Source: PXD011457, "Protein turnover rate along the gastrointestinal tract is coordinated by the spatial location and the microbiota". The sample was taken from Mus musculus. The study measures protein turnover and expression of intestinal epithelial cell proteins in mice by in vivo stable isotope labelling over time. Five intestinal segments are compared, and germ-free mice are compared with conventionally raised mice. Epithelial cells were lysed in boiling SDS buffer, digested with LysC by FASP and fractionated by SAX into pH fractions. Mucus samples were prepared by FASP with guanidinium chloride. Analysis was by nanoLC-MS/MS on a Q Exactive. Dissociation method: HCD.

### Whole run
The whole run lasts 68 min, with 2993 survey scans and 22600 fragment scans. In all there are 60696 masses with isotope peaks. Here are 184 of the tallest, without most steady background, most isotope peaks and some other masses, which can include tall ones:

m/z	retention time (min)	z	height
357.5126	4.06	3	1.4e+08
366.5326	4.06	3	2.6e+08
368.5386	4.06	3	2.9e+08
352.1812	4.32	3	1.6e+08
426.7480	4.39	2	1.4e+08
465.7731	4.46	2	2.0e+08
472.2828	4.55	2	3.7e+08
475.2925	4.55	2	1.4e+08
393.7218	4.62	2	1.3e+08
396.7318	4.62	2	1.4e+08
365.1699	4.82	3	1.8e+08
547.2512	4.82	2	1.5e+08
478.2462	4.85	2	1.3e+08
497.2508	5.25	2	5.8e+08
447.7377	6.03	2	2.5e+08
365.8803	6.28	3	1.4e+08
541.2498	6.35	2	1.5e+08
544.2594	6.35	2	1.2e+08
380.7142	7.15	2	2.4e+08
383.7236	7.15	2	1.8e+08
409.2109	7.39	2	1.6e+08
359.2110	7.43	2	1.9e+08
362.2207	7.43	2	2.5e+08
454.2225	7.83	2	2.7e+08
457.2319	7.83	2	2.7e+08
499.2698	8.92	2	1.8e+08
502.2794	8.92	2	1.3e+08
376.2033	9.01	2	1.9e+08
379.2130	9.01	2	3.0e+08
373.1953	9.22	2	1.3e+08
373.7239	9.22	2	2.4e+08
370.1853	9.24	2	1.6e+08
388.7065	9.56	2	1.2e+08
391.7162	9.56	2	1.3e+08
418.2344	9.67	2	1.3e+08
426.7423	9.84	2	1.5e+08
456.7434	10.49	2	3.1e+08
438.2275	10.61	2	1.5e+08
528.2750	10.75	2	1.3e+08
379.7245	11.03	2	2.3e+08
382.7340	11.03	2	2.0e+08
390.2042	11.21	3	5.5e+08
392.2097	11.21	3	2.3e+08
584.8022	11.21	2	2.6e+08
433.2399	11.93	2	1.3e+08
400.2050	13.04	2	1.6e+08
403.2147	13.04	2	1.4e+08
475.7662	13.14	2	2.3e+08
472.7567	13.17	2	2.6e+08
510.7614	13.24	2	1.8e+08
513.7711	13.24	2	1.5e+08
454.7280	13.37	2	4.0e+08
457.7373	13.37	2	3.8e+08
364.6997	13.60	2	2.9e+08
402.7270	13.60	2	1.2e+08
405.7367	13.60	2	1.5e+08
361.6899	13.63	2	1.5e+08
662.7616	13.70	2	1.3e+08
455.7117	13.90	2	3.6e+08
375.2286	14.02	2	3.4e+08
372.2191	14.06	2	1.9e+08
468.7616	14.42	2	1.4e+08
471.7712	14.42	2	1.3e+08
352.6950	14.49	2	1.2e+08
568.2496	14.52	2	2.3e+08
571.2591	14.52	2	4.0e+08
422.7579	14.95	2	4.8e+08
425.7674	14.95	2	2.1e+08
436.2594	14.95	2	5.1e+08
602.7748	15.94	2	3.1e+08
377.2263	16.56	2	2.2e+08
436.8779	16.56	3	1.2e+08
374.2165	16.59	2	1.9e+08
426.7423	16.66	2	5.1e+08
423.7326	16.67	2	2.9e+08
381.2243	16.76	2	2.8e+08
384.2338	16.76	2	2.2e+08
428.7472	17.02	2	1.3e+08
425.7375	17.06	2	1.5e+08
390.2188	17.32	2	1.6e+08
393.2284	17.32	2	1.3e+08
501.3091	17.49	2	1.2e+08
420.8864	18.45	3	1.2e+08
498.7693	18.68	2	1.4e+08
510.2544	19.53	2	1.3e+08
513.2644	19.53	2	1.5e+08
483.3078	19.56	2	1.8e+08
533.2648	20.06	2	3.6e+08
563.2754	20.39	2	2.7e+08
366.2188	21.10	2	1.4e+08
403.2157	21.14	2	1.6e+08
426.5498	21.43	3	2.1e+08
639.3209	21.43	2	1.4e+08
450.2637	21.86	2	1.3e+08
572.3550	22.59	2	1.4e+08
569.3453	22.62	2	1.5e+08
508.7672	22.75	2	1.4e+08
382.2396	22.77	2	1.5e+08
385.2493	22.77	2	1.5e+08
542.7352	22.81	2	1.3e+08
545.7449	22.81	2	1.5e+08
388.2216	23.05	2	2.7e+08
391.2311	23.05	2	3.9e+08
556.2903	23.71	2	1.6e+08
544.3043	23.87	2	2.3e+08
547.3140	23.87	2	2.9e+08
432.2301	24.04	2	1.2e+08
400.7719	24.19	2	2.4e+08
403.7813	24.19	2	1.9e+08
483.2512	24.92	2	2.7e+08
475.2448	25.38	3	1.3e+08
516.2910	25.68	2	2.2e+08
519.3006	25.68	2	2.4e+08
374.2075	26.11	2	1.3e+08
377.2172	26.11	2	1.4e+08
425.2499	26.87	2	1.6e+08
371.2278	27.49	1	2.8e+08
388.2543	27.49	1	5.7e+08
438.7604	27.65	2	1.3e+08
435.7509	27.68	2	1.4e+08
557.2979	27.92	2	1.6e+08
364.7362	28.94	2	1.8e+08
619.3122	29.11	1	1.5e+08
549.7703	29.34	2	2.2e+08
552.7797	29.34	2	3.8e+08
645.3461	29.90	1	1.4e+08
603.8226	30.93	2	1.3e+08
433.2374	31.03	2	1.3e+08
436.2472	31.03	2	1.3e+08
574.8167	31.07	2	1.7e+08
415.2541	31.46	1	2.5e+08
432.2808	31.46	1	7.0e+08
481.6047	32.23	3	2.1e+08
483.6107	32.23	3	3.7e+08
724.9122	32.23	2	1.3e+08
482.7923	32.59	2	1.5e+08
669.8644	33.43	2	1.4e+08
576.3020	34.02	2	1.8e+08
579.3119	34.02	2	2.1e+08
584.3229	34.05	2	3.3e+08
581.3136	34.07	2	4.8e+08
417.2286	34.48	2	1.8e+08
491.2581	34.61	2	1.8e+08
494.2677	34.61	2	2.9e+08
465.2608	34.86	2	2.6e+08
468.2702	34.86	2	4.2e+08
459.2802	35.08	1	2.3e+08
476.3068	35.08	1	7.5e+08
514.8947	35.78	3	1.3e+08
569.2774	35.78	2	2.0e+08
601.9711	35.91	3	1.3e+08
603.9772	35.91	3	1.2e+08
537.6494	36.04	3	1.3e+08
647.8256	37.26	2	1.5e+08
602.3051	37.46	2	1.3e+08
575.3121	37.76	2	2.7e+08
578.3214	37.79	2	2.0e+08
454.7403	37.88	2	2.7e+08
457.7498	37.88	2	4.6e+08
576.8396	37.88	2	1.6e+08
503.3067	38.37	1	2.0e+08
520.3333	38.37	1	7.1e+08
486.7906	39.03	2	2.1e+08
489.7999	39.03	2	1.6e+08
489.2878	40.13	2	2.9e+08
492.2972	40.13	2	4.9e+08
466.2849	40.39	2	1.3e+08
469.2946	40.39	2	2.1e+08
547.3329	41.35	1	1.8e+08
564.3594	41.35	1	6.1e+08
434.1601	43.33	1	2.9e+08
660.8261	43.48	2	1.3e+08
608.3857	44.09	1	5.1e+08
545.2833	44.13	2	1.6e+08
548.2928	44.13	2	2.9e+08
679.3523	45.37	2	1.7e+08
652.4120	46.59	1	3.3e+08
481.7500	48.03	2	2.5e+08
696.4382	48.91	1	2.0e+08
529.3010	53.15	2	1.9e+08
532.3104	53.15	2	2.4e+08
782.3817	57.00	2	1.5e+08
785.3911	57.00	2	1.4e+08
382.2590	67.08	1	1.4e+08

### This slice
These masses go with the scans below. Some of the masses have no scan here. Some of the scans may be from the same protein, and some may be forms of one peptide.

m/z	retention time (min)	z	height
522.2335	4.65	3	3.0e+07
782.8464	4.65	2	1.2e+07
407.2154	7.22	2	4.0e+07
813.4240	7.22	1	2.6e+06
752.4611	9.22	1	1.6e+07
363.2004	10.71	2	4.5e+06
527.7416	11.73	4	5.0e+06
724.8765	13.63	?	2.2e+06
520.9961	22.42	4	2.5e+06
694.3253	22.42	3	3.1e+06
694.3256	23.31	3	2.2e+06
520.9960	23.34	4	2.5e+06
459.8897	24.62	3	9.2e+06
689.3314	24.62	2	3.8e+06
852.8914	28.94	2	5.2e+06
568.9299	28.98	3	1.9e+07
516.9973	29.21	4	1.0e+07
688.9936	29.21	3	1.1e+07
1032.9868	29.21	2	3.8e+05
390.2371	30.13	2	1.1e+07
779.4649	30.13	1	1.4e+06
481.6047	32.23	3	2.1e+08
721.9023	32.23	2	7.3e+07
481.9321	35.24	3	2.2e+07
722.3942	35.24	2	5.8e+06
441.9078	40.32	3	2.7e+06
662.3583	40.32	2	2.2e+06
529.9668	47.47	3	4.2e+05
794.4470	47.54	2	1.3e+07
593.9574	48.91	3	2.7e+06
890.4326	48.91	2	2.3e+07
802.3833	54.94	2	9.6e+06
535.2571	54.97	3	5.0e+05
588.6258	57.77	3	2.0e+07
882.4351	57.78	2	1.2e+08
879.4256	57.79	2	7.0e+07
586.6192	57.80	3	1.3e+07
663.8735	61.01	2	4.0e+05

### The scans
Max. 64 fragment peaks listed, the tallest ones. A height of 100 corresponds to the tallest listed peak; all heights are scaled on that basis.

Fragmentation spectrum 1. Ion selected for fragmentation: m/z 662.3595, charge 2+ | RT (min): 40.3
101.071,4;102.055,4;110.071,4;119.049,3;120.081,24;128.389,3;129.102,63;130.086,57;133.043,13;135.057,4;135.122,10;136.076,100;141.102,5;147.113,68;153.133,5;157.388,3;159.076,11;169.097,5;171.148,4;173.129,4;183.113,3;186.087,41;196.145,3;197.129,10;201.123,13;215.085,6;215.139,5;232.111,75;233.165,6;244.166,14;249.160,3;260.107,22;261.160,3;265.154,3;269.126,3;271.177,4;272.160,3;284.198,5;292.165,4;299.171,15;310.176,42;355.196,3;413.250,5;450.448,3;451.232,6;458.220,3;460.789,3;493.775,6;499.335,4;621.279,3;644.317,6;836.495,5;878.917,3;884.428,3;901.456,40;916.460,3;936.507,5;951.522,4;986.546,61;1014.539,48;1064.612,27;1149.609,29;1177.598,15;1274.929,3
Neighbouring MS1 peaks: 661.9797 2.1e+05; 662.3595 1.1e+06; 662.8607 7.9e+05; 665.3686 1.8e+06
Rank 1: C(+57.02)VIDRVTGLYK (confidence 0.99)
Ions assigned:
Imm-Y: 136.076
a2: 232.111
y1: 147.113
y1-18: 129.102
a9: 986.546
y1-17: 130.086
b9: 1014.539
y2: 310.176
b8: 901.456
a10: 1149.609
y9: 1064.612
b2: 260.107
b10: 1177.598
a1: 133.043
VT internal: 201.123
TG internal: 159.076
b8^2+: 451.232
b5: 644.317
y7: 836.495
VT-28 internal: 173.129
y2-18: 292.165
y8: 951.522
VT-18 internal: 183.113
b8-17: 884.428
TGL internal: 272.160

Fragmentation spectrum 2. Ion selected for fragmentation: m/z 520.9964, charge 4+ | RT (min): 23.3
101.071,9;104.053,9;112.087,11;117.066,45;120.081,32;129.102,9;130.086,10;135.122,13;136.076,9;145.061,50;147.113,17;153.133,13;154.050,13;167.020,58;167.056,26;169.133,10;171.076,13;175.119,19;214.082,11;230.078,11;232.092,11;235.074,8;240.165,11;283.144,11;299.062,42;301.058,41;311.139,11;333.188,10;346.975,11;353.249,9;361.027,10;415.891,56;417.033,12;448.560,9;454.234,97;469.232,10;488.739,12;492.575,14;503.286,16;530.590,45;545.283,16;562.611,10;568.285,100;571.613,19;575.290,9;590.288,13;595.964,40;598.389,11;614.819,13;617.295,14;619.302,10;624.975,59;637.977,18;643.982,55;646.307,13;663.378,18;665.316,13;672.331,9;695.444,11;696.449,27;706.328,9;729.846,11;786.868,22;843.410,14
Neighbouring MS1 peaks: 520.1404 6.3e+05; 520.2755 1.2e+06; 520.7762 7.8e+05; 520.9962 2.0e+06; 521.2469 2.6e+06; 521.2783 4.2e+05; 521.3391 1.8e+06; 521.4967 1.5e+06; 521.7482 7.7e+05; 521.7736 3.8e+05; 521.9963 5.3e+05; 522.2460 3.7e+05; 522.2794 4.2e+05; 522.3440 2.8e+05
Rank 1: SGSM(+15.99)LNDDRLNRMNQASR (confidence 0.98)
Ions assigned:
y14^3+: 568.285
y11^3+: 454.234
y10^3+: 415.891
b2: 145.061
a2: 117.066
y13^3+: 530.590
y13-17^2+: 786.868
y1: 175.119
y9^2+: 545.283
y15^3+: 617.295
y12^3+: 492.575
y14-17^2+: 843.410
y10-17^2+: 614.819
y16^3+: 646.307
y17^3+: 665.316
y8^2+: 488.739
b3: 232.092
ND internal: 230.078
y12-17^2+: 729.846
b3-18: 214.082
Imm-R-17: 112.087
y3: 333.188
y5: 575.290
y11-17^2+: 672.331
Imm-M: 104.053
Imm-Q: 101.071
y6: 706.328
SM(+15.99) internal: 235.074

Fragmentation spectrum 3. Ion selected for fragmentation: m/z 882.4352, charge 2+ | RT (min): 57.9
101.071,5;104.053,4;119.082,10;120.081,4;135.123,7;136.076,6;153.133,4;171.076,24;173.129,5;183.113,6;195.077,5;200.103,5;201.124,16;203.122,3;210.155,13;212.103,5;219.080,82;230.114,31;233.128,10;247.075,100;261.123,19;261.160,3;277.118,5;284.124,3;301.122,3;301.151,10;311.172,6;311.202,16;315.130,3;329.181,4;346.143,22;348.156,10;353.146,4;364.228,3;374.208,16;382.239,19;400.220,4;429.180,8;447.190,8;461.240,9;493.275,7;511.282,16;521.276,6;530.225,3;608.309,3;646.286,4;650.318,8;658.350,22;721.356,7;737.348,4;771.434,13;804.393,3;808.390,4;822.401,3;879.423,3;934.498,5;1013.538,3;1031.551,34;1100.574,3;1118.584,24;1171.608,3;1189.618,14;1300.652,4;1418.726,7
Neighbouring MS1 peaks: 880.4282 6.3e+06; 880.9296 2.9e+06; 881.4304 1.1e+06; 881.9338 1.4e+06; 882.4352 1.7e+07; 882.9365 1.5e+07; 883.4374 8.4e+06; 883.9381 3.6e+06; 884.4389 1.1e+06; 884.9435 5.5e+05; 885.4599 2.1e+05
Rank 1: DMVTQASPYLFEATGK(+6.02) (confidence 0.99)
Ions assigned:
b2: 247.075
a2: 219.080
y9: 1031.551
TQ internal: 230.114
y10: 1118.584
b3: 346.143
y6: 658.350
y4: 382.239
PY internal: 261.123
VT internal: 201.124
PYL internal: 374.208
y5: 511.282
y3: 311.202
y11: 1189.618
y7: 771.434
y2: 210.155
SPY internal: 348.156
PY-28 internal: 233.128
TQA internal: 301.151
SPYL internal: 461.240
b4: 447.190
b4-18: 429.180
PYLFE internal: 650.318
y5-18: 493.275
y1-18: 135.123
y13: 1418.726
PYLFEA internal: 721.356
Imm-Y: 136.076
VTQ-18 internal: 311.172
VT-18 internal: 183.113
PYLF internal: 521.276
Imm-Q: 101.071
FE internal: 277.118
QA internal: 200.103
y8: 934.498
TQ-18 internal: 212.103
VT-28 internal: 173.129
Imm-M: 104.053
y12-17: 1300.652
b6: 646.286
Imm-F: 120.081
y1: 153.133
VTQ internal: 329.181
VTQA internal: 400.220
y4-18: 364.228
y9-18: 1013.538
LF internal: 261.160
y11-18: 1171.608
y10-18: 1100.574

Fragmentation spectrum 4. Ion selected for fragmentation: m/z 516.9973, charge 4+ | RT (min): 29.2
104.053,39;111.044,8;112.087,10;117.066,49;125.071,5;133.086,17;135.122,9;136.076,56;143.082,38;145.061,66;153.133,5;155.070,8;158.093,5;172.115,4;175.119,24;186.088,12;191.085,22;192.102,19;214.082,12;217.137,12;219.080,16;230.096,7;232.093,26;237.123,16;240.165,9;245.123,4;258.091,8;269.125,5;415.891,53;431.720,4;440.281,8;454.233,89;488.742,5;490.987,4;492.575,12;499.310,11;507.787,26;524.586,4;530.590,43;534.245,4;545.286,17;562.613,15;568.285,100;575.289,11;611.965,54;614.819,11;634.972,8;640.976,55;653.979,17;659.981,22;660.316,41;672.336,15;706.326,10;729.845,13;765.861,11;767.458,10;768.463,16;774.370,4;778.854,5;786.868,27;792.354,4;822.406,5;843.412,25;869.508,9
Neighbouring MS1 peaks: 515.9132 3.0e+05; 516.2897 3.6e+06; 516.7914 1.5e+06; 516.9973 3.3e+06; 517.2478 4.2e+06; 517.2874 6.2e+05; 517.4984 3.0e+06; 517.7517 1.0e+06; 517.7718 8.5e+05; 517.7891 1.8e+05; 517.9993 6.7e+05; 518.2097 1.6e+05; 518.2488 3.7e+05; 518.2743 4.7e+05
Compared with scan 2, this peptide measures about 16.00 Da lighter. The peaks in common include that scan's y6, y8^2+, y9^2+, y10^3+, y11^3+, y12^3+, y13^3+ and y14^3+. Moved by the same mass, divided by the ion's charge: scan 2's y15^3+ to 611.965, y16^3+ to 640.976, y17^3+ to 659.981.
Rank 1: SGSMLNDDRLNRMNQASR (confidence 0.99)
Ions assigned:
y14^3+: 568.285
y11^3+: 454.233
b2: 145.061
y16^3+: 640.976
y15^3+: 611.965
y10^3+: 415.891
a2: 117.066
y13^3+: 530.590
y17^3+ isotope: 660.316
Imm-M: 104.053
y13-17^2+: 786.868
b3: 232.093
y14-17^2+: 843.412
y1: 175.119
SM-28 internal: 191.085
y17^3+: 659.981
y9^2+: 545.286
SM internal: 219.080
y11-17^2+: 672.336
y12-17^2+: 729.845
y12^3+: 492.575
b3-18: 214.082
y5: 575.289
y10-17^2+: 614.819
y6: 706.326
Imm-R-17: 112.087
y8^2+: 488.742
y1-17: 158.093
y2-17: 245.123
y7^2+: 431.720

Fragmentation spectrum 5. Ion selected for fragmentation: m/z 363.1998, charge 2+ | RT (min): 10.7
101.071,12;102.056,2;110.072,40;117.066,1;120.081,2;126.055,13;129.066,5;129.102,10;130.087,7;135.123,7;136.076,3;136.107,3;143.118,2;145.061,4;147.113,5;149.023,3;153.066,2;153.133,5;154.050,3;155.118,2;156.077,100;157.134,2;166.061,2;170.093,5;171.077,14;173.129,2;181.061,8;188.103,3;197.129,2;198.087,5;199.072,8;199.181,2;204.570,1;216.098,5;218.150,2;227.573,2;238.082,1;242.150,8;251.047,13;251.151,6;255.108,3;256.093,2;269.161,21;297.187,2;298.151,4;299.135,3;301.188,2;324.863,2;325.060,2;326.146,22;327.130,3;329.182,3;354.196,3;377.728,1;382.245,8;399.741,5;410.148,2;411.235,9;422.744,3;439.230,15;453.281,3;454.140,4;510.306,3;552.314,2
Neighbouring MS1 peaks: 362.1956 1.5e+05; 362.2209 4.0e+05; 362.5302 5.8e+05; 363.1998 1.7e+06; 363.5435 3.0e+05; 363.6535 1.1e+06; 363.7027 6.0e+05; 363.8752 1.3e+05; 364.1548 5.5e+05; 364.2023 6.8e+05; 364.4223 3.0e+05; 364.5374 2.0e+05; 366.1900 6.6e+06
Rank 1: QSGAIIH (confidence 0.99)
Ions assigned:
y1: 156.077
Imm-H: 110.072
b4-18: 326.146
y2: 269.161
b5-18: 439.230
a1: 101.071
GAI internal: 242.150
y3: 382.245
b2-17: 199.072
y2-18: 251.151
b2: 216.098
GA internal: 129.066
b2-18: 198.087
SG internal: 145.061
SGAI internal: 329.182
b4-17: 327.130
y5: 510.306
precursor-18^2+: 354.196
y4: 453.281
b3-18: 255.108
a2: 188.103
b6-18: 552.314
b3-17: 256.093
SG-28 internal: 117.066

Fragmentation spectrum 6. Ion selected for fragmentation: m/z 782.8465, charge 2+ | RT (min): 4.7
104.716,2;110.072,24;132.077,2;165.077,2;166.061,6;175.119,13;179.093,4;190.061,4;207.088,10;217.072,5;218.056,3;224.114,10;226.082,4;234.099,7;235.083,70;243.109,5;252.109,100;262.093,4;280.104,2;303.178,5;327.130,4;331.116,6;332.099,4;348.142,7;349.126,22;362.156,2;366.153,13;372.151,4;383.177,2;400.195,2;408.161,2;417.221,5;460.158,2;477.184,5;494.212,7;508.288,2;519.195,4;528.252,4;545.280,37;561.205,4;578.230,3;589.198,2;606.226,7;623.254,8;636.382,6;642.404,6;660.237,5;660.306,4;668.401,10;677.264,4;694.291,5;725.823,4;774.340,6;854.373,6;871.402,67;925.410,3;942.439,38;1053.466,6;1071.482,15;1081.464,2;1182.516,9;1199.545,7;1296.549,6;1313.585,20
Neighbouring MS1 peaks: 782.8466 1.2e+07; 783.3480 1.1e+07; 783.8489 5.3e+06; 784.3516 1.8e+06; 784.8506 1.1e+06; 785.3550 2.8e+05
Rank 1: NHNQEAPNDQNQR (confidence 0.99)
Ions assigned:
b2: 252.109
b2-17: 235.083
y7: 871.402
y8: 942.439
y4: 545.280
Imm-H: 110.072
b3-17: 349.126
y11: 1313.585
y9: 1071.482
b3: 366.153
y1: 175.119
a2: 224.114
y10-17: 1182.516
b5: 623.254
b5-17: 606.226
y10: 1199.545
b3-18: 348.142
b2-18: 234.099
b4: 494.212
y7-17: 854.373
y9-18: 1053.466
y11-17: 1296.549
y2: 303.178
b4-17: 477.184
NQ internal: 243.109
b6: 694.291
y3: 417.221
y4-17: 528.252
y12^2+: 725.823
NQE internal: 372.151
y5: 660.306
PND internal: 327.130
b6-17: 677.264
y8-17: 925.410
y3-17: 400.195

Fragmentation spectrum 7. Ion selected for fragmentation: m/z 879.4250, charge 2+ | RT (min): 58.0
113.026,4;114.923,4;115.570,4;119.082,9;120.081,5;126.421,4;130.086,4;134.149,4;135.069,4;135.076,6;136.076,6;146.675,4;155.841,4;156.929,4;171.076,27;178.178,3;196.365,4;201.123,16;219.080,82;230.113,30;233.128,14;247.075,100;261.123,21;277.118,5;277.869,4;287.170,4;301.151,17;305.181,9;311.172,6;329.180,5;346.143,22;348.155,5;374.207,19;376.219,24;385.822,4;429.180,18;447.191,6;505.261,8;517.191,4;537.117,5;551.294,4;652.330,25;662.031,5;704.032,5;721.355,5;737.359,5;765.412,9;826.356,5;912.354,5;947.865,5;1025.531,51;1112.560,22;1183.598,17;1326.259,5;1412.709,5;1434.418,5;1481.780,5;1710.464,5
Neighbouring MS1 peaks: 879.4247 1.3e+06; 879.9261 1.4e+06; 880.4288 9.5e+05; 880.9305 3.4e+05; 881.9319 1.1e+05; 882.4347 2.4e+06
Relative to scan 3, this peptide measures about 6.02 Da lighter. Recurring here: scan 3's b2, b3 and b4. Moved by the same mass: that scan's y3 to 305.181, y4 to 376.219, y5 to 505.261, y6 to 652.330, y7 to 765.412.
Rank 1: DMVTQASPYLFEATGK (confidence 0.99)
Ions assigned:
b2: 247.075
a2: 219.080
y9: 1025.531
TQ internal: 230.113
y6: 652.330
y4: 376.219
b3: 346.143
y10: 1112.560
PY internal: 261.123
PYL internal: 374.207
b4-18: 429.180
TQA internal: 301.151
y11: 1183.598
VT internal: 201.123
PY-28 internal: 233.128
y3: 305.181
y7: 765.412
y5: 505.261
b4: 447.191
VTQ-18 internal: 311.172
Imm-Y: 136.076
Imm-F: 120.081
SPY internal: 348.155
y13: 1412.709
VTQ internal: 329.180
PYLFEA internal: 721.355
FE internal: 277.118
y1-17: 130.086
y3-18: 287.170

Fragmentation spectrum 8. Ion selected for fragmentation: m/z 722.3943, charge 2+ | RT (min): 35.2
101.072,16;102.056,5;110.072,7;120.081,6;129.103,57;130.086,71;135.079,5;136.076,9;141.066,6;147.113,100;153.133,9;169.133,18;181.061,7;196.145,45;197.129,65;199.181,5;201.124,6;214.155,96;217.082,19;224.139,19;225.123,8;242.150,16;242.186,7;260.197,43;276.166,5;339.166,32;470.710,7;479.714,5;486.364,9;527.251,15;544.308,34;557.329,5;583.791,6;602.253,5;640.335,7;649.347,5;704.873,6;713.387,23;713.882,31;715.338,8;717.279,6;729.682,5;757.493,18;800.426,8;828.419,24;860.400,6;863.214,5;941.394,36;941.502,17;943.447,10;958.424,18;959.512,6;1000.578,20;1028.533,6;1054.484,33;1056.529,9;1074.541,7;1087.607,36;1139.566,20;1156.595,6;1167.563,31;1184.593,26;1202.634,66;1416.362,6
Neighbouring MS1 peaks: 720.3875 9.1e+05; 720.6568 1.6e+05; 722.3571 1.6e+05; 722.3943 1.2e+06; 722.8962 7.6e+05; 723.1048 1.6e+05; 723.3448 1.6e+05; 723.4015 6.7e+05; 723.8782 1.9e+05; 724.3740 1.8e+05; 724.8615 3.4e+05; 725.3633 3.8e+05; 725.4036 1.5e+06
Rank 1: QLN(+0.98)SGADRDLLIK (confidence 0.99)
Ions assigned:
y1: 147.113
a2: 214.155
y1-17: 130.086
y11: 1202.634
y1-18: 129.103
y2: 260.197
b9-17: 941.394
y10: 1087.607
y10^2+: 544.308
b10-17: 1054.484
b3-18: 339.166
b11-17: 1167.563
precursor-17^2+: 713.882
b11: 1184.593
precursor-18^2+: 713.387
y9: 1000.578
b2-18: 224.139
b9: 958.424
y6: 757.493
b2: 242.150
a1: 101.072
b10-18^2+: 527.251
y4: 486.364
b2-17: 225.123
b9-18^2+: 470.710
b12-18^2+: 640.335
y2-18: 242.186
a11: 1156.595
b11-18^2+: 583.791
b12^2+: 649.347
b9^2+: 479.714

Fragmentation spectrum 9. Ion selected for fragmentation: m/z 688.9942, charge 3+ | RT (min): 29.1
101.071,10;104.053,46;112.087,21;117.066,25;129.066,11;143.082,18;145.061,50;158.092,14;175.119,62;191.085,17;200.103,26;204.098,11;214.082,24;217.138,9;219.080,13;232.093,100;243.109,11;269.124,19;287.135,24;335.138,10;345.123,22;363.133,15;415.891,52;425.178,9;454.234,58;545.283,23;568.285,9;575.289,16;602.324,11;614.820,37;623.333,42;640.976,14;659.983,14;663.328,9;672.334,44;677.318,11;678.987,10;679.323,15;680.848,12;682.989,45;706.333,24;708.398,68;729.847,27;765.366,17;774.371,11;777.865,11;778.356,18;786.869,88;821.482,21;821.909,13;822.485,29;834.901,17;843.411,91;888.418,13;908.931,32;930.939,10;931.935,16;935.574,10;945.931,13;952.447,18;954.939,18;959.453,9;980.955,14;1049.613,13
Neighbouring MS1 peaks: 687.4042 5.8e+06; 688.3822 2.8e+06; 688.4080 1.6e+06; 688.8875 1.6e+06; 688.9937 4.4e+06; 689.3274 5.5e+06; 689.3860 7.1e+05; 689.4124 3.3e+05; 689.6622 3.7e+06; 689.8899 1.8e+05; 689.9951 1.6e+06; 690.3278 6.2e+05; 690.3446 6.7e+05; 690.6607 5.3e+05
Same neutral mass as scan 4, at another charge and at about the same time. The peaks in common include scan 4's b2, b3, y1, y5, y6, y9^2+, y16^3+ and y17^3+.
Rank 1: SGSMLNDDRLNRMNQASR (confidence 0.99)
Ions assigned:
b3: 232.093
y14-17^2+: 843.411
y13-17^2+: 786.869
y1: 175.119
b2: 145.061
Imm-M: 104.053
precursor-18^3+: 682.989
y11-17^2+: 672.334
y10^2+: 623.333
y10-17^2+: 614.820
y15-17^2+: 908.931
y12-17^2+: 729.847
QA internal: 200.103
a2: 117.066
b3-18: 214.082
y6: 706.333
QAS internal: 287.135
y9^2+: 545.283
b4-18: 345.123
Imm-R-17: 112.087
QAS-18 internal: 269.124
y16-17^2+: 952.447
SM-28 internal: 191.085
y5: 575.289
b4: 363.133
y16^3+: 640.976
y17^3+: 659.983
y17-17^2+: 980.955
y1-17: 158.092
b17^2+: 945.931
SM internal: 219.080
y11^2+: 680.848
NQ internal: 243.109
a3: 204.098
Imm-Q: 101.071
a4: 335.138
y8-17: 959.453

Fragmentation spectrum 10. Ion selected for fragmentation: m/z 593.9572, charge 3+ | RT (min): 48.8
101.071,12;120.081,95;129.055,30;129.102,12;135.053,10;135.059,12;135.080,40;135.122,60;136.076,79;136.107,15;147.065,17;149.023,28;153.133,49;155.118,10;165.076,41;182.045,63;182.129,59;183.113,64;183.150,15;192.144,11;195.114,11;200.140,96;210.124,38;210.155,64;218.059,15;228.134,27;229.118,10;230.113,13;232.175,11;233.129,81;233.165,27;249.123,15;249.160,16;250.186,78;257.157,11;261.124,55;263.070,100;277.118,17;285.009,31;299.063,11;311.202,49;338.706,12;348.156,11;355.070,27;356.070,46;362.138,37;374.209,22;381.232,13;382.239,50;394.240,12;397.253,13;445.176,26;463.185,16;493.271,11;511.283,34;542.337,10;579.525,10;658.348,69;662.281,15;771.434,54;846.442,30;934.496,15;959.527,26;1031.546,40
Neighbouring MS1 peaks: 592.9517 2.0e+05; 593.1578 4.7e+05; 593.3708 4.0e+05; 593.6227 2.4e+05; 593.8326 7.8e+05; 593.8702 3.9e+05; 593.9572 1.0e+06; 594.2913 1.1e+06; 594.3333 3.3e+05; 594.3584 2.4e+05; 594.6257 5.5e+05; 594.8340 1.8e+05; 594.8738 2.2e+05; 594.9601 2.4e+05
Compared with scan 3, the neutral mass is about 15.99 Da heavier. The peaks in common include scan 3's y2, y3, y4, y5, y6, y7, y8 and y9. Shifted by that mass: that scan's b2 to 263.070, b3 to 362.138, b4 to 463.185, b6 to 662.281.
Rank 1: DM(+15.99)VTQASPYLFEATGK(+6.02) (confidence 0.99)
Ions assigned:
b2: 263.070
Imm-F: 120.081
PY-28 internal: 233.129
Imm-Y: 136.076
y6: 658.348
y2: 210.155
y4-17^2+: 183.113
y1-18: 135.122
PY internal: 261.124
y7: 771.434
y4: 382.239
y3: 311.202
y1: 153.133
y9: 1031.546
b3: 362.138
y5: 511.283
b4-18: 445.176
PYL internal: 374.209
FE internal: 277.118
b4: 463.185
FE-28 internal: 249.123
y8: 934.496
b6: 662.281
y1-17: 136.107
TQ internal: 230.113
Imm-Q: 101.071
y2-18: 192.144
y5-18: 493.271
M(+15.99)VT internal: 348.156

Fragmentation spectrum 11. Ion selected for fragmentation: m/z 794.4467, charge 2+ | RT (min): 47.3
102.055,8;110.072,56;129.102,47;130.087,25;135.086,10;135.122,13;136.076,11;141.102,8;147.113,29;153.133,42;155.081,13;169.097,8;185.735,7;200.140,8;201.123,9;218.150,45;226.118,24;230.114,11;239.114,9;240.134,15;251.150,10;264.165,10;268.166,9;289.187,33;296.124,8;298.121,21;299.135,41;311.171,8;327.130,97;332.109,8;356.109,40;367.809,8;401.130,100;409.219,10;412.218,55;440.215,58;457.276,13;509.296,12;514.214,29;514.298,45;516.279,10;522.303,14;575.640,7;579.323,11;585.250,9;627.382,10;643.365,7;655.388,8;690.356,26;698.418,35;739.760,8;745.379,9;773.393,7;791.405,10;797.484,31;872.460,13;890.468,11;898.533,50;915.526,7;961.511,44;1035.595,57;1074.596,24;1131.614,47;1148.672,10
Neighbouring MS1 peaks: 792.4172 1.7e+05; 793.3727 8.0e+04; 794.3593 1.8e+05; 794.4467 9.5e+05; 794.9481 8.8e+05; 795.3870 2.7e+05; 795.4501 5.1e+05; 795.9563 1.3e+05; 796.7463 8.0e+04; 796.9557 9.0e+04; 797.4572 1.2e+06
Rank 1: (-17.03)-QSGAIIHTVALGPAAAK (confidence 0.99)
Ions assigned:
b4: 327.130
b5: 440.215
y11: 1035.595
Imm-H: 110.072
a5: 412.218
y10: 898.533
b12: 1131.614
y1-18: 129.102
y2: 218.150
y6: 514.298
b10: 961.511
a4: 299.135
y8: 698.418
y3: 289.187
y9: 797.484
y1: 147.113
b7: 690.356
y1-17: 130.087
GPA internal: 226.118
b11: 1074.596
PAA internal: 240.134
GP internal: 155.081
y5: 457.276
b9-18: 872.460
y11-18^2+: 509.296
b9: 890.468
b8: 791.405
HTVA internal: 409.219
y7: 627.382
IH internal: 251.150
y12: 1148.672
HT internal: 239.114
y2-17: 201.123
LGP internal: 268.166
PA internal: 169.097
y2-18: 200.140
PA-28 internal: 141.102
PAAA internal: 311.171
b8-18: 773.393

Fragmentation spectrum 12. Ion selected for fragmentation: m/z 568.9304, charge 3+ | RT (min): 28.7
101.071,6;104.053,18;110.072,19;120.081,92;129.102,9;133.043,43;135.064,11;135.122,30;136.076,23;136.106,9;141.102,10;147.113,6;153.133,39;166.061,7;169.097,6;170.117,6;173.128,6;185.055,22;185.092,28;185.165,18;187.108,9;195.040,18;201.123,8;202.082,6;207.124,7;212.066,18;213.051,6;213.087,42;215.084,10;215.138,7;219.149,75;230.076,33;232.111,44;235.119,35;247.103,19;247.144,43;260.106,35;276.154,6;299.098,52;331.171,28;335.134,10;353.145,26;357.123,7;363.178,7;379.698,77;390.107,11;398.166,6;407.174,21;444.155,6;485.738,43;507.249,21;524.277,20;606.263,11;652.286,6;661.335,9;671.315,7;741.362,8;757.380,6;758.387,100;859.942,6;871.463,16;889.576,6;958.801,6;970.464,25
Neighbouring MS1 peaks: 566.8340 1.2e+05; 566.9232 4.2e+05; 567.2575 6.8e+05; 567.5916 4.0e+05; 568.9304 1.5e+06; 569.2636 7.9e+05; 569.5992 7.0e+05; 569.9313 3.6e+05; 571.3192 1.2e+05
Rank 1: DNC(+57.02)VFVPDPHQNEK(+6.02) (confidence 0.99)
Ions assigned:
y6: 758.387
Imm-F: 120.081
y6^2+: 379.698
VF-28 internal: 219.149
C(+57.02)V-28 internal: 232.111
y8^2+: 485.738
VF internal: 247.144
Imm-C(cam): 133.043
PD internal: 213.087
y1: 153.133
C(+57.02)V internal: 260.106
PH internal: 235.119
b2: 230.076
y1-18: 135.122
PD-28 internal: 185.092
y5^2+: 331.171
y8: 970.464
y4-17: 507.249
C(+57.02)VF internal: 407.174
y4: 524.277
Imm-H: 110.072
b2-18: 212.066
b3: 390.107
PHQNE internal: 606.263
y1-17: 136.106
y5: 661.335
y6-17: 741.362
PH-28 internal: 207.124
PHQ internal: 363.178
a2: 202.082
b2-17: 213.051
Imm-Q: 101.071

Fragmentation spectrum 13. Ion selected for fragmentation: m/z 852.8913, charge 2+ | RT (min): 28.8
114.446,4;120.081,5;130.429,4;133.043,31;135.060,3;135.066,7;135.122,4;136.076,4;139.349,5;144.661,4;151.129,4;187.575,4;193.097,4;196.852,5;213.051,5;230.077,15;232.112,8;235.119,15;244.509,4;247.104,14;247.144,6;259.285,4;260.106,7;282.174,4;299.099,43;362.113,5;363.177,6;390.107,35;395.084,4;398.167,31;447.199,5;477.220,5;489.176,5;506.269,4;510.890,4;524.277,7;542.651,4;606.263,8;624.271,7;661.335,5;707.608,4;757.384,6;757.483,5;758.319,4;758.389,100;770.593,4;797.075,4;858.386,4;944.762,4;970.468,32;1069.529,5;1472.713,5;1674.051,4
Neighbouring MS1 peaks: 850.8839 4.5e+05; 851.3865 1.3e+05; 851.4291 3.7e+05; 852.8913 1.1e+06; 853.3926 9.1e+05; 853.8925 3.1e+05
Same neutral mass as scan 12, in a different charge state and at about the same time. Shared peaks include that scan's b2, b3, y4, y5, y6 and y8.
Rank 1: DNC(+57.02)VFVPDPHQNEK(+6.02) (confidence 0.99)
Ions assigned:
y6: 758.389
b3: 390.107
y8: 970.468
Imm-C(cam): 133.043
b2: 230.077
PH internal: 235.119
C(+57.02)V-28 internal: 232.112
PHQNE internal: 606.263
C(+57.02)V internal: 260.106
y4: 524.277
VF internal: 247.144
PHQ internal: 363.177
Imm-F: 120.081
PDPH internal: 447.199
b2-17: 213.051
y5: 661.335
y8-17^2+: 477.220
y9: 1069.529
b4: 489.176
a3: 362.113
y1-18: 135.122
y4-18: 506.269
y2: 282.174

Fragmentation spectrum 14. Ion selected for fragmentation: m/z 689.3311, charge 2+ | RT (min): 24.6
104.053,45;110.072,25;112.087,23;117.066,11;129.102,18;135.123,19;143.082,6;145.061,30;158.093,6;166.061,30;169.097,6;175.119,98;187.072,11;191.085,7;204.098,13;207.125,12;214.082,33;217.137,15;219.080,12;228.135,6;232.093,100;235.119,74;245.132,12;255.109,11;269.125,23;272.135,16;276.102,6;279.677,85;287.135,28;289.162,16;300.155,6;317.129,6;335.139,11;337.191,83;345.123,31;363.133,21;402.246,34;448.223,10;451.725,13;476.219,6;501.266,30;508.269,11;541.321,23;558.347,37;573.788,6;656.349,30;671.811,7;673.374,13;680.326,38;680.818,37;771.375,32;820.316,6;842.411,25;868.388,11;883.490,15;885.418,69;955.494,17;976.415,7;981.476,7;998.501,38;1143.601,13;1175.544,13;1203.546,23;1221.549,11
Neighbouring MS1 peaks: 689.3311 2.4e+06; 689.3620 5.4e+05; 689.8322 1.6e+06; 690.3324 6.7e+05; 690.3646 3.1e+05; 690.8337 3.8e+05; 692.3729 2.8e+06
Against scan 4, the neutral mass is about 687.31 Da lighter. Recurring here: scan 4's b2, b3 and y1.
Rank 1: SGSMLNDDRLNR (confidence 0.99)
Ions assigned:
b3: 232.093
y1: 175.119
y7-17: 885.418
Imm-M: 104.053
precursor-18^2+: 680.326
y8-17: 998.501
precursor-17^2+: 680.818
y4: 558.347
y3: 402.246
b3-18: 214.082
y6-17: 771.375
b4-18: 345.123
b2: 145.061
y5-17: 656.349
y4-17: 541.321
Imm-R-17: 112.087
b11: 1203.546
b4: 363.133
y2: 289.162
y2-17: 272.135
ML-28 internal: 217.137
a3: 204.098
a11: 1175.544
y7^2+: 451.725
y5: 673.374
SM internal: 219.080
ML internal: 245.132
a4: 335.139
y8^2+: 508.269
a2: 117.066
a5: 448.223
SM-28 internal: 191.085
b9: 976.415
b5: 476.219
y1-17: 158.093
LN internal: 228.135
GSM internal: 276.102
y9^2+: 573.788
b8: 820.316

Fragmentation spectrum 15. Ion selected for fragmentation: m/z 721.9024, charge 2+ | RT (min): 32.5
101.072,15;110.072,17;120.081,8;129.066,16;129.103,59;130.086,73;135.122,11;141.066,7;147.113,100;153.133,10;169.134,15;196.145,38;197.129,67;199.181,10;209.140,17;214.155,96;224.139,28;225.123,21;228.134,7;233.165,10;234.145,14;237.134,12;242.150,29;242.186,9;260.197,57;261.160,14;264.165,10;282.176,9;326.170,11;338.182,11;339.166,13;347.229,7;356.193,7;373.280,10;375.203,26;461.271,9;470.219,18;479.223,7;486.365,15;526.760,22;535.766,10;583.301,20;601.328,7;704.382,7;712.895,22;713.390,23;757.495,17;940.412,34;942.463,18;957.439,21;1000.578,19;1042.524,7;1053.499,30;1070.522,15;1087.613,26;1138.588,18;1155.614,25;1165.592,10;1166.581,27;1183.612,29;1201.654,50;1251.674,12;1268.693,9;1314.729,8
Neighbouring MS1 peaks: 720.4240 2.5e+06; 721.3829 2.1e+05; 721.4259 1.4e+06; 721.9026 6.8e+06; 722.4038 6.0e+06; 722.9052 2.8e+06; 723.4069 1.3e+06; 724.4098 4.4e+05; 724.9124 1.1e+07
Compared with scan 8, this peptide measures about 0.98 Da lighter. Recurring here: scan 8's b2, y1, y2, y4, y6, y9 and y10. Shifted by that mass, divided by the ion's charge: that scan's b9 to 957.439, b9^2+ to 479.223, b11 to 1183.612, y11 to 1201.654.
Rank 1: QLNSGADRDLLIK (confidence 0.99)
Ions assigned:
y1: 147.113
a2: 214.155
y1-17: 130.086
y1-18: 129.103
y2: 260.197
y11: 1201.654
b9-17: 940.412
b10-17: 1053.499
b2: 242.150
b11: 1183.612
b2-18: 224.139
b11-17: 1166.581
y10: 1087.613
a11: 1155.614
precursor-17^2+: 713.390
precursor-18^2+: 712.895
b10-18^2+: 526.760
b9: 957.439
b2-17: 225.123
b11-18^2+: 583.301
y9: 1000.578
b9-18^2+: 470.219
y6: 757.495
GA internal: 129.066
a1: 101.072
y4: 486.365
b10: 1070.522
b3-17: 339.166
b3-18: 338.182
y3: 373.280
b11-18: 1165.592
b10^2+: 535.766
y2-18: 242.186
y12: 1314.729
b3: 356.193
a10: 1042.524
y11^2+: 601.328
LN internal: 228.134
b9^2+: 479.223

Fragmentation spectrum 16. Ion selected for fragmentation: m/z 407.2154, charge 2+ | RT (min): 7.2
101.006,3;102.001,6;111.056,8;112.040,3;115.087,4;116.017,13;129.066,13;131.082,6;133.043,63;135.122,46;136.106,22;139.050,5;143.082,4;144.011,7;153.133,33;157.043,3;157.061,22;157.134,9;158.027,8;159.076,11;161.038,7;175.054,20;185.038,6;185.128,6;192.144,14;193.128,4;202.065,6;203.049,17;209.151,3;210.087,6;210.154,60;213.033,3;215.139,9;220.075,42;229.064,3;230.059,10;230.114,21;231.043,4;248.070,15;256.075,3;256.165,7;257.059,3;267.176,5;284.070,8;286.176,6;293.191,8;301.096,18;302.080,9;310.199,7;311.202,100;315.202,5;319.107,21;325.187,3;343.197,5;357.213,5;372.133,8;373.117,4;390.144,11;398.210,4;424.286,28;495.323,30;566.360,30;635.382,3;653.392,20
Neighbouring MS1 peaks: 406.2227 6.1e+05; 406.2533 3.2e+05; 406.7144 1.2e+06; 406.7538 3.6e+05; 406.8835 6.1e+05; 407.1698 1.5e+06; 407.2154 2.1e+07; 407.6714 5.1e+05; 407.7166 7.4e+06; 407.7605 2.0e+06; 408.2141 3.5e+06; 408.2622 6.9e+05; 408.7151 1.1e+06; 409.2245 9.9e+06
Rank 1: C(+57.02)SAAITGK(+6.02) (confidence 0.99)
Ions assigned:
y3: 311.202
a1: 133.043
y2: 210.154
y1-18: 135.122
a2: 220.075
y1: 153.133
y5: 495.323
y6: 566.360
y4: 424.286
y1-17: 136.106
b3: 319.107
SAA internal: 230.114
y7: 653.392
b3-18: 301.096
b2: 248.070
y2-18: 192.144
b4: 390.144
SA internal: 159.076
b2-18: 230.059
IT internal: 215.139
AI-28 internal: 157.134
b4-18: 372.133
y3-18: 293.191
AAI internal: 256.165
AI internal: 185.128
SA-28 internal: 131.082
AIT internal: 286.176
SAAI internal: 343.197
AAIT internal: 357.213
AA-28 internal: 115.087
AA internal: 143.082
precursor-18^2+: 398.210
y2-17: 193.128
y7-18: 635.382

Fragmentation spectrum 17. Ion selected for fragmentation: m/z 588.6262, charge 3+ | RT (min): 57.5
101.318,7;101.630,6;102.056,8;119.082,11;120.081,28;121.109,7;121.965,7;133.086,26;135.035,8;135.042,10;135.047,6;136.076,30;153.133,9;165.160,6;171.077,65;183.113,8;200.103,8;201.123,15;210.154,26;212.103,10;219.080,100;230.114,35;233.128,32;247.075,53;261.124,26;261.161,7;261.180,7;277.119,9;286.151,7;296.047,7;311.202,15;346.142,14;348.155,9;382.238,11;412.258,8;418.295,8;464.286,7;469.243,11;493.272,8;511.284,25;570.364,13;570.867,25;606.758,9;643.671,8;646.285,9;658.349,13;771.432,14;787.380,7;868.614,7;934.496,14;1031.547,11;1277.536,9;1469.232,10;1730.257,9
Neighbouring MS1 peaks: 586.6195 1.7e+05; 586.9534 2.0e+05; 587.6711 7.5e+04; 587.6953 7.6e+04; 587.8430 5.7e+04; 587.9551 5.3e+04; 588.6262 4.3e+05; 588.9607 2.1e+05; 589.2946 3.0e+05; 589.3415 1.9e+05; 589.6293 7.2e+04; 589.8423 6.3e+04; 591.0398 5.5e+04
Same neutral mass as scan 3, at another charge and at about the same time. Shared peaks include scan 3's y2, y3, y4, y5, y6, y7, y8 and y9.
Rank 1: DMVTQASPYLFEATGK(+6.02) (confidence 0.99)
Ions assigned:
a2: 219.080
b2: 247.075
TQ internal: 230.114
PY-28 internal: 233.128
Imm-Y: 136.076
Imm-F: 120.081
y2: 210.154
PY internal: 261.124
y5: 511.284
VT internal: 201.123
y3: 311.202
y8: 934.496
y7: 771.432
b3: 346.142
y6: 658.349
y4: 382.238
y9: 1031.547
TQ-18 internal: 212.103
SPY internal: 348.155
FE internal: 277.119
b6: 646.285
y1: 153.133
Imm-E: 102.056
y4-17^2+: 183.113
y5-18: 493.272
QA internal: 200.103
LF internal: 261.161

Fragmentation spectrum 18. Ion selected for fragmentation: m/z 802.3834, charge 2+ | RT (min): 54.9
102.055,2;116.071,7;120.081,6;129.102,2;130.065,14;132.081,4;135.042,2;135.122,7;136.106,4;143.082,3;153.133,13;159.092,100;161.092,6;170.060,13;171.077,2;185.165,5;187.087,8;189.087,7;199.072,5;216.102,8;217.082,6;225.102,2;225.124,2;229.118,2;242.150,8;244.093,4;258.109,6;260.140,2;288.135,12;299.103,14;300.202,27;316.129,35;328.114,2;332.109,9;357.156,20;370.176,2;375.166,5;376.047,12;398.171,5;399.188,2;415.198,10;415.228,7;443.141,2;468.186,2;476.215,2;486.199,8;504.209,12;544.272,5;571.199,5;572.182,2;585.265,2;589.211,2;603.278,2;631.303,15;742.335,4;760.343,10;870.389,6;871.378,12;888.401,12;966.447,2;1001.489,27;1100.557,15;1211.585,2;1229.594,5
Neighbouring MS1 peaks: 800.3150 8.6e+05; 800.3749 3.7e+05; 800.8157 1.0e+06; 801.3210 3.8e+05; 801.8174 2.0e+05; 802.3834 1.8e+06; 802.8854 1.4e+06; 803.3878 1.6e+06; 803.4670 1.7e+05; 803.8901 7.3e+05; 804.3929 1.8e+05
Rank 1: STWEVIQESEDFK(+6.02) (confidence 0.99)
Ions assigned:
Imm-W: 159.092
WE internal: 316.129
y8: 1001.489
y2: 300.202
b3-18: 357.156
y5: 631.303
y9: 1100.557
y1: 153.133
y7: 888.401
b4: 504.209
TW internal: 288.135
y7-17: 871.378
WEV internal: 415.198
y6: 760.343
SED internal: 332.109
b4-18: 486.199
IQ internal: 242.150
y3: 415.228
b2: 189.087
y1-18: 135.122
QE internal: 258.109
Imm-F: 120.081
a2: 161.092
y7-18: 870.389
ES internal: 217.082
b3: 375.166
y10: 1229.594
y4: 544.272
ES-18 internal: 199.072
y1-17: 136.106
y6-18: 742.335
a4: 476.215
b2-18: 171.077
EV internal: 229.118
Imm-E: 102.055
y10-18: 1211.585
b5: 603.278
b5-18: 585.265
TW-28 internal: 260.140

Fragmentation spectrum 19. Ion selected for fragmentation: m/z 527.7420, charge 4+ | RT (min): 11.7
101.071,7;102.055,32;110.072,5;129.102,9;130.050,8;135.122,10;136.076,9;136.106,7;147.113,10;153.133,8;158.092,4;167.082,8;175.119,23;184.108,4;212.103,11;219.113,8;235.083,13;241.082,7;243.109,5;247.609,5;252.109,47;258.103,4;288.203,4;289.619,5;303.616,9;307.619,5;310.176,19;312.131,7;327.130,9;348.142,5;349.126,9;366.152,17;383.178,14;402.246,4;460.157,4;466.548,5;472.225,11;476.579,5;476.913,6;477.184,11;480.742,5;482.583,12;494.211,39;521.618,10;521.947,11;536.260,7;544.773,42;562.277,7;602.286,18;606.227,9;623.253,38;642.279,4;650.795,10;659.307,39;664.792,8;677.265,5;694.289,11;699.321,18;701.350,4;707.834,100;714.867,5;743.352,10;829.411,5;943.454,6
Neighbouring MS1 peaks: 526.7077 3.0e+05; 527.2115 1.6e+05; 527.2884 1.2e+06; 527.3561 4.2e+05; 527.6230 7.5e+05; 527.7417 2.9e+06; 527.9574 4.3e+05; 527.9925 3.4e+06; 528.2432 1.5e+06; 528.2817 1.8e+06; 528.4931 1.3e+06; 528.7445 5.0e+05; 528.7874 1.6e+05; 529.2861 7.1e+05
Compared with scan 6, this peptide measures about 543.26 Da heavier. The peaks in common include scan 6's b2, b3, b4, b5, b6 and y1.
Rank 1: NHNQEAPNDQNQRC(+57.02)NLR (confidence 0.99)
Ions assigned:
y11^2+: 707.834
b2: 252.109
y8^2+: 544.773
y10^2+: 659.307
b4: 494.211
b5: 623.253
Imm-E: 102.055
y1: 175.119
y11-17^2+: 699.321
y9^2+: 602.286
b3: 366.152
b2-17: 235.083
y11^3+: 472.225
b4-17: 477.184
PN internal: 212.103
b6: 694.289
y12^2+: 743.352
y10-17^2+: 650.795
PND internal: 327.130
b5-17: 606.227
b3-17: 349.126
b5-17^2+: 303.616
b5^2+: 312.131
y8-17^2+: 536.260
Imm-Q: 101.071
y4: 562.277
y7-17: 943.454
b4^2+: 247.609
b3-18: 348.142
b6-17: 677.265
NQ internal: 243.109
y6-17: 829.411
Imm-H: 110.072
y7^2+: 480.742
y2: 288.203
y5-17: 701.350
PN-28 internal: 184.108
y3: 402.246
y1-17: 158.092

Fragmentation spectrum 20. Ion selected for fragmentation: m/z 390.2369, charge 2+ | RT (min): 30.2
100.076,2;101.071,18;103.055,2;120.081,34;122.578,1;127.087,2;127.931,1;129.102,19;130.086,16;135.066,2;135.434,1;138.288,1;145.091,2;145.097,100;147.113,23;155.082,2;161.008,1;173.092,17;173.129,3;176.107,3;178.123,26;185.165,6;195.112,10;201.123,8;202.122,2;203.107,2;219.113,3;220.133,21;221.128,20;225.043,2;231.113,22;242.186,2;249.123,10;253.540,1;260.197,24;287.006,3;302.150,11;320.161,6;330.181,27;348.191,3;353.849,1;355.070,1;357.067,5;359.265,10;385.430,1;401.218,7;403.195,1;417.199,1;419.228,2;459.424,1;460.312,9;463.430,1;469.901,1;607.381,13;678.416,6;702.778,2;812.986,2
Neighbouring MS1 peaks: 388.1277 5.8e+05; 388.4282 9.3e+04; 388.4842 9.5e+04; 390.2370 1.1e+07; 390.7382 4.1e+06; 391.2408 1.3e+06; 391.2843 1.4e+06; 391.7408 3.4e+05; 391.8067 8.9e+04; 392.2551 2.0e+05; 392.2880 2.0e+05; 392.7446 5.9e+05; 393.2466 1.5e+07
Rank 1: TAFTVIK (confidence 0.99)
Ions assigned:
a2: 145.097
Imm-F: 120.081
FTV-18 internal: 330.181
y2: 260.197
y1: 147.113
FT-18 internal: 231.113
FT-28 internal: 221.128
y1-18: 129.102
b2: 173.092
y1-17: 130.086
y5: 607.381
b3-18: 302.150
y3: 359.265
FT internal: 249.123
y4: 460.312
TV internal: 201.123
y6: 678.416
b3: 320.161
TV-28 internal: 173.129
AF internal: 219.113
FTV internal: 348.191
y2-18: 242.186
b2-18: 155.082
AFTV internal: 419.228
b4-18: 403.195

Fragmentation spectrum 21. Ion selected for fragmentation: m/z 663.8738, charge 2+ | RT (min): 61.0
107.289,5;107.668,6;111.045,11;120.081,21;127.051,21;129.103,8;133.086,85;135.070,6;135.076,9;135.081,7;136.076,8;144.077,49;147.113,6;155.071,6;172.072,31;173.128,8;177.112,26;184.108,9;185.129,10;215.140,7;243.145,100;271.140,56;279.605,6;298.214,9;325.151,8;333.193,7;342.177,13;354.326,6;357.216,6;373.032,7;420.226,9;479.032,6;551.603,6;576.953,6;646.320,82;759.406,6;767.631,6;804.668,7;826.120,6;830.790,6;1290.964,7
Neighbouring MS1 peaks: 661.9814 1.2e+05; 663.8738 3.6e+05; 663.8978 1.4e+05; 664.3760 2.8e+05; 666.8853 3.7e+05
Rank 1: (+57.02)-NVAILIPESWK (confidence 0.90)
Ions assigned:
a2: 243.145
y5: 646.320
b2: 271.140
a1: 144.077
b1: 172.072
b3: 342.177
AI internal: 185.129
AIL internal: 298.214
y3: 420.226
y1-18: 129.103
b3-17: 325.151
y2: 333.193
y1: 147.113
y6: 759.406

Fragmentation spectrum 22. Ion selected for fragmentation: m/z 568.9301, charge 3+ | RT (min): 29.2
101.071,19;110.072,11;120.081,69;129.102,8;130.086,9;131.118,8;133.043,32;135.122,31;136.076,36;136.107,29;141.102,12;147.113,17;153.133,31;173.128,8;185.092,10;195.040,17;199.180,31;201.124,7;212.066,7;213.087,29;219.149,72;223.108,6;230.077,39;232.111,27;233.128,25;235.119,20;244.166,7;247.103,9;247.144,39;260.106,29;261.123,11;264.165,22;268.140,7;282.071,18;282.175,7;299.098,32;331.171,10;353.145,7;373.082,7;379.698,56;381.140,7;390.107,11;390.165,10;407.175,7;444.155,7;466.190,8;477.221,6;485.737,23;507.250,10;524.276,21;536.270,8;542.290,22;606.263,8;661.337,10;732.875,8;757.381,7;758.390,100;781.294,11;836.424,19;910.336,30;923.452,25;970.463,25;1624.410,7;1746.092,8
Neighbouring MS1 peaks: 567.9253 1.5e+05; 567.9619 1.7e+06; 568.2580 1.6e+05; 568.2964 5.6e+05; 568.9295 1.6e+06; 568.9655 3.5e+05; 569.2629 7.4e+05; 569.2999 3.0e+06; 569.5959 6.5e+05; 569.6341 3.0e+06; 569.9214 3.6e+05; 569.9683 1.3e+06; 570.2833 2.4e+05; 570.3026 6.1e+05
The same neutral mass as scan 13, at another charge and at about the same time. The peaks in common include that scan's b2, b3, y2, y4, y5, y6 and y8.
Rank 1: DNC(+57.02)VFVPDPHQNEK(+6.02) (confidence 0.99)
Ions assigned:
y6: 758.390
Imm-F: 120.081
y6^2+: 379.698
b2: 230.077
Imm-C(cam): 133.043
y1: 153.133
y1-18: 135.122
y1-17: 136.107
y8: 970.463
y8^2+: 485.737
y2-18: 264.165
y4: 524.276
Imm-Q: 101.071
b3: 390.107
Imm-H: 110.072
y5^2+: 331.171
y5: 661.337
y4-17: 507.250
PHQNE internal: 606.263
b3-17: 373.082
y2: 282.175
C(+57.02)VF internal: 407.175
b2-18: 212.066
y8-17^2+: 477.221

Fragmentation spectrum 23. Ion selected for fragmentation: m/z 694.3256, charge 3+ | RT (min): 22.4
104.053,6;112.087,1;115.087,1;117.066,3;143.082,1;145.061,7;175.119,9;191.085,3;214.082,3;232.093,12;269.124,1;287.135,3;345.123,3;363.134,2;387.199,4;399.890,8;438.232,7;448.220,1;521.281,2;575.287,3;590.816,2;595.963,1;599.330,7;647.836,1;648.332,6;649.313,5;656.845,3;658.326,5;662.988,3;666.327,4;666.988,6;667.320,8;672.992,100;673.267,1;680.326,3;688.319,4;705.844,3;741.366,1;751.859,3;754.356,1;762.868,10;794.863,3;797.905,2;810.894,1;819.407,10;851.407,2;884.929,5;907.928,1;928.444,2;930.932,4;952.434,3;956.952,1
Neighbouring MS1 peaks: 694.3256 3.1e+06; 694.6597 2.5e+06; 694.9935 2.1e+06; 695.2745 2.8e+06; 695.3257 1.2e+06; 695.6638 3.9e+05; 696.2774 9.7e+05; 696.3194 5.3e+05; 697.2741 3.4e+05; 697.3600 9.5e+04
The same neutral mass as scan 2, at another charge. A modification may sit on another residue here, which would move the fragments between the two sites. The peaks in common include scan 2's b2, b3, y1 and y5.
Rank 1: SGSMLNDDRLNRM(+15.99)NQASR (confidence 0.90)
Ions assigned:
precursor-64^3+: 672.992
b3: 232.093
y1: 175.119
b2: 145.061
Imm-M: 104.053
y6-64: 658.326
precursor-18^3+: 688.319
b3-18: 214.082
QAS internal: 287.135
b12^2+: 680.326
y13-17^2+: 794.863
a2: 117.066
b4-18: 345.123
y5: 575.287
b4: 363.134
y14-17^2+: 851.407
QAS-18 internal: 269.124
Imm-R-17: 112.087

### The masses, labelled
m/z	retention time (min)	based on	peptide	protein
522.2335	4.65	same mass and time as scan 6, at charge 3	NHNQEAPNDQNQR	Clca1
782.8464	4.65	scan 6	NHNQEAPNDQNQR	Clca1
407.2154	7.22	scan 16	C(+57.02)SAAITGK(+6.02)	Clca1
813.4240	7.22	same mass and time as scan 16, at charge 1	C(+57.02)SAAITGK(+6.02)	Clca1
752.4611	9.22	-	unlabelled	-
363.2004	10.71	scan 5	QSGAIIH	Clca1
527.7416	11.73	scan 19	NHNQEAPNDQNQRC(+57.02)NLR	Clca1
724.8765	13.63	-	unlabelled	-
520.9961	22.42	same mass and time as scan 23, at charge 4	SGSMLNDDRLNRM(+15.99)NQASR	Clca1
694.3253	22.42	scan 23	SGSMLNDDRLNRM(+15.99)NQASR	Clca1
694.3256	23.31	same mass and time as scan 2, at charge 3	SGSM(+15.99)LNDDRLNRMNQASR	Clca1
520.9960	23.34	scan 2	SGSM(+15.99)LNDDRLNRMNQASR	Clca1
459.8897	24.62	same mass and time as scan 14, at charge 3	SGSMLNDDRLNR	Clca1
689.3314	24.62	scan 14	SGSMLNDDRLNR	Clca1
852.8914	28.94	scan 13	DNC(+57.02)VFVPDPHQNEK(+6.02)	Clca1
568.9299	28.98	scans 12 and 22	DNC(+57.02)VFVPDPHQNEK(+6.02)	Clca1
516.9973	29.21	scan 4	SGSMLNDDRLNRMNQASR	Clca1
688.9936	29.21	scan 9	SGSMLNDDRLNRMNQASR	Clca1
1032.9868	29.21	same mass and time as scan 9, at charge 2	SGSMLNDDRLNRMNQASR	Clca1
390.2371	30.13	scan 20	TAFTVIK	Clca1
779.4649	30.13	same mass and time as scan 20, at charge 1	TAFTVIK	Clca1
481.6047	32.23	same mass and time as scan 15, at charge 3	QLNSGADRDLLIK	Clca1
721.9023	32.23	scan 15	QLNSGADRDLLIK	Clca1
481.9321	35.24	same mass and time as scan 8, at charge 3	QLN(+0.98)SGADRDLLIK	Clca1
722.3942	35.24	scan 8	QLN(+0.98)SGADRDLLIK	Clca1
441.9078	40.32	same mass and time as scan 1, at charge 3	C(+57.02)VIDRVTGLYK	Clca1
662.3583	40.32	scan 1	C(+57.02)VIDRVTGLYK	Clca1
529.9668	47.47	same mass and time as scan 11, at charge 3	(-17.03)-QSGAIIHTVALGPAAAK	Clca1
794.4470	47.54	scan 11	(-17.03)-QSGAIIHTVALGPAAAK	Clca1
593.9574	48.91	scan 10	DM(+15.99)VTQASPYLFEATGK(+6.02)	Clca1
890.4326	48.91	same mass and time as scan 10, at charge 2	DM(+15.99)VTQASPYLFEATGK(+6.02)	Clca1
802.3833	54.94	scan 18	STWEVIQESEDFK(+6.02)	Clca1
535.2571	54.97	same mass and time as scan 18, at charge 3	STWEVIQESEDFK(+6.02)	Clca1
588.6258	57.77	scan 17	DMVTQASPYLFEATGK(+6.02)	Clca1
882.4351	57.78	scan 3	DMVTQASPYLFEATGK(+6.02)	Clca1
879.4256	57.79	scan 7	DMVTQASPYLFEATGK	Clca1
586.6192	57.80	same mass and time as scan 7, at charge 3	DMVTQASPYLFEATGK	Clca1
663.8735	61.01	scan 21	(+57.02)-NVAILIPESWK	Clca1

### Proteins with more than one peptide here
- Scans 1, 2, 3, 4, 5, 6, 7, 8, 9, 10, 11, 12, 13, 14, 15, 16, 17, 18, 19, 20, 21, 22 and 23: 14 peptides of Calcium-activated chloride channel regulator 1 (Clca1, Q9D7Z6). These scans cover residues 55-70, 76-86, 187-194, 211-235, 255-284, 315-332, 362-374, 392-398 and 428-444 of its 913 residues.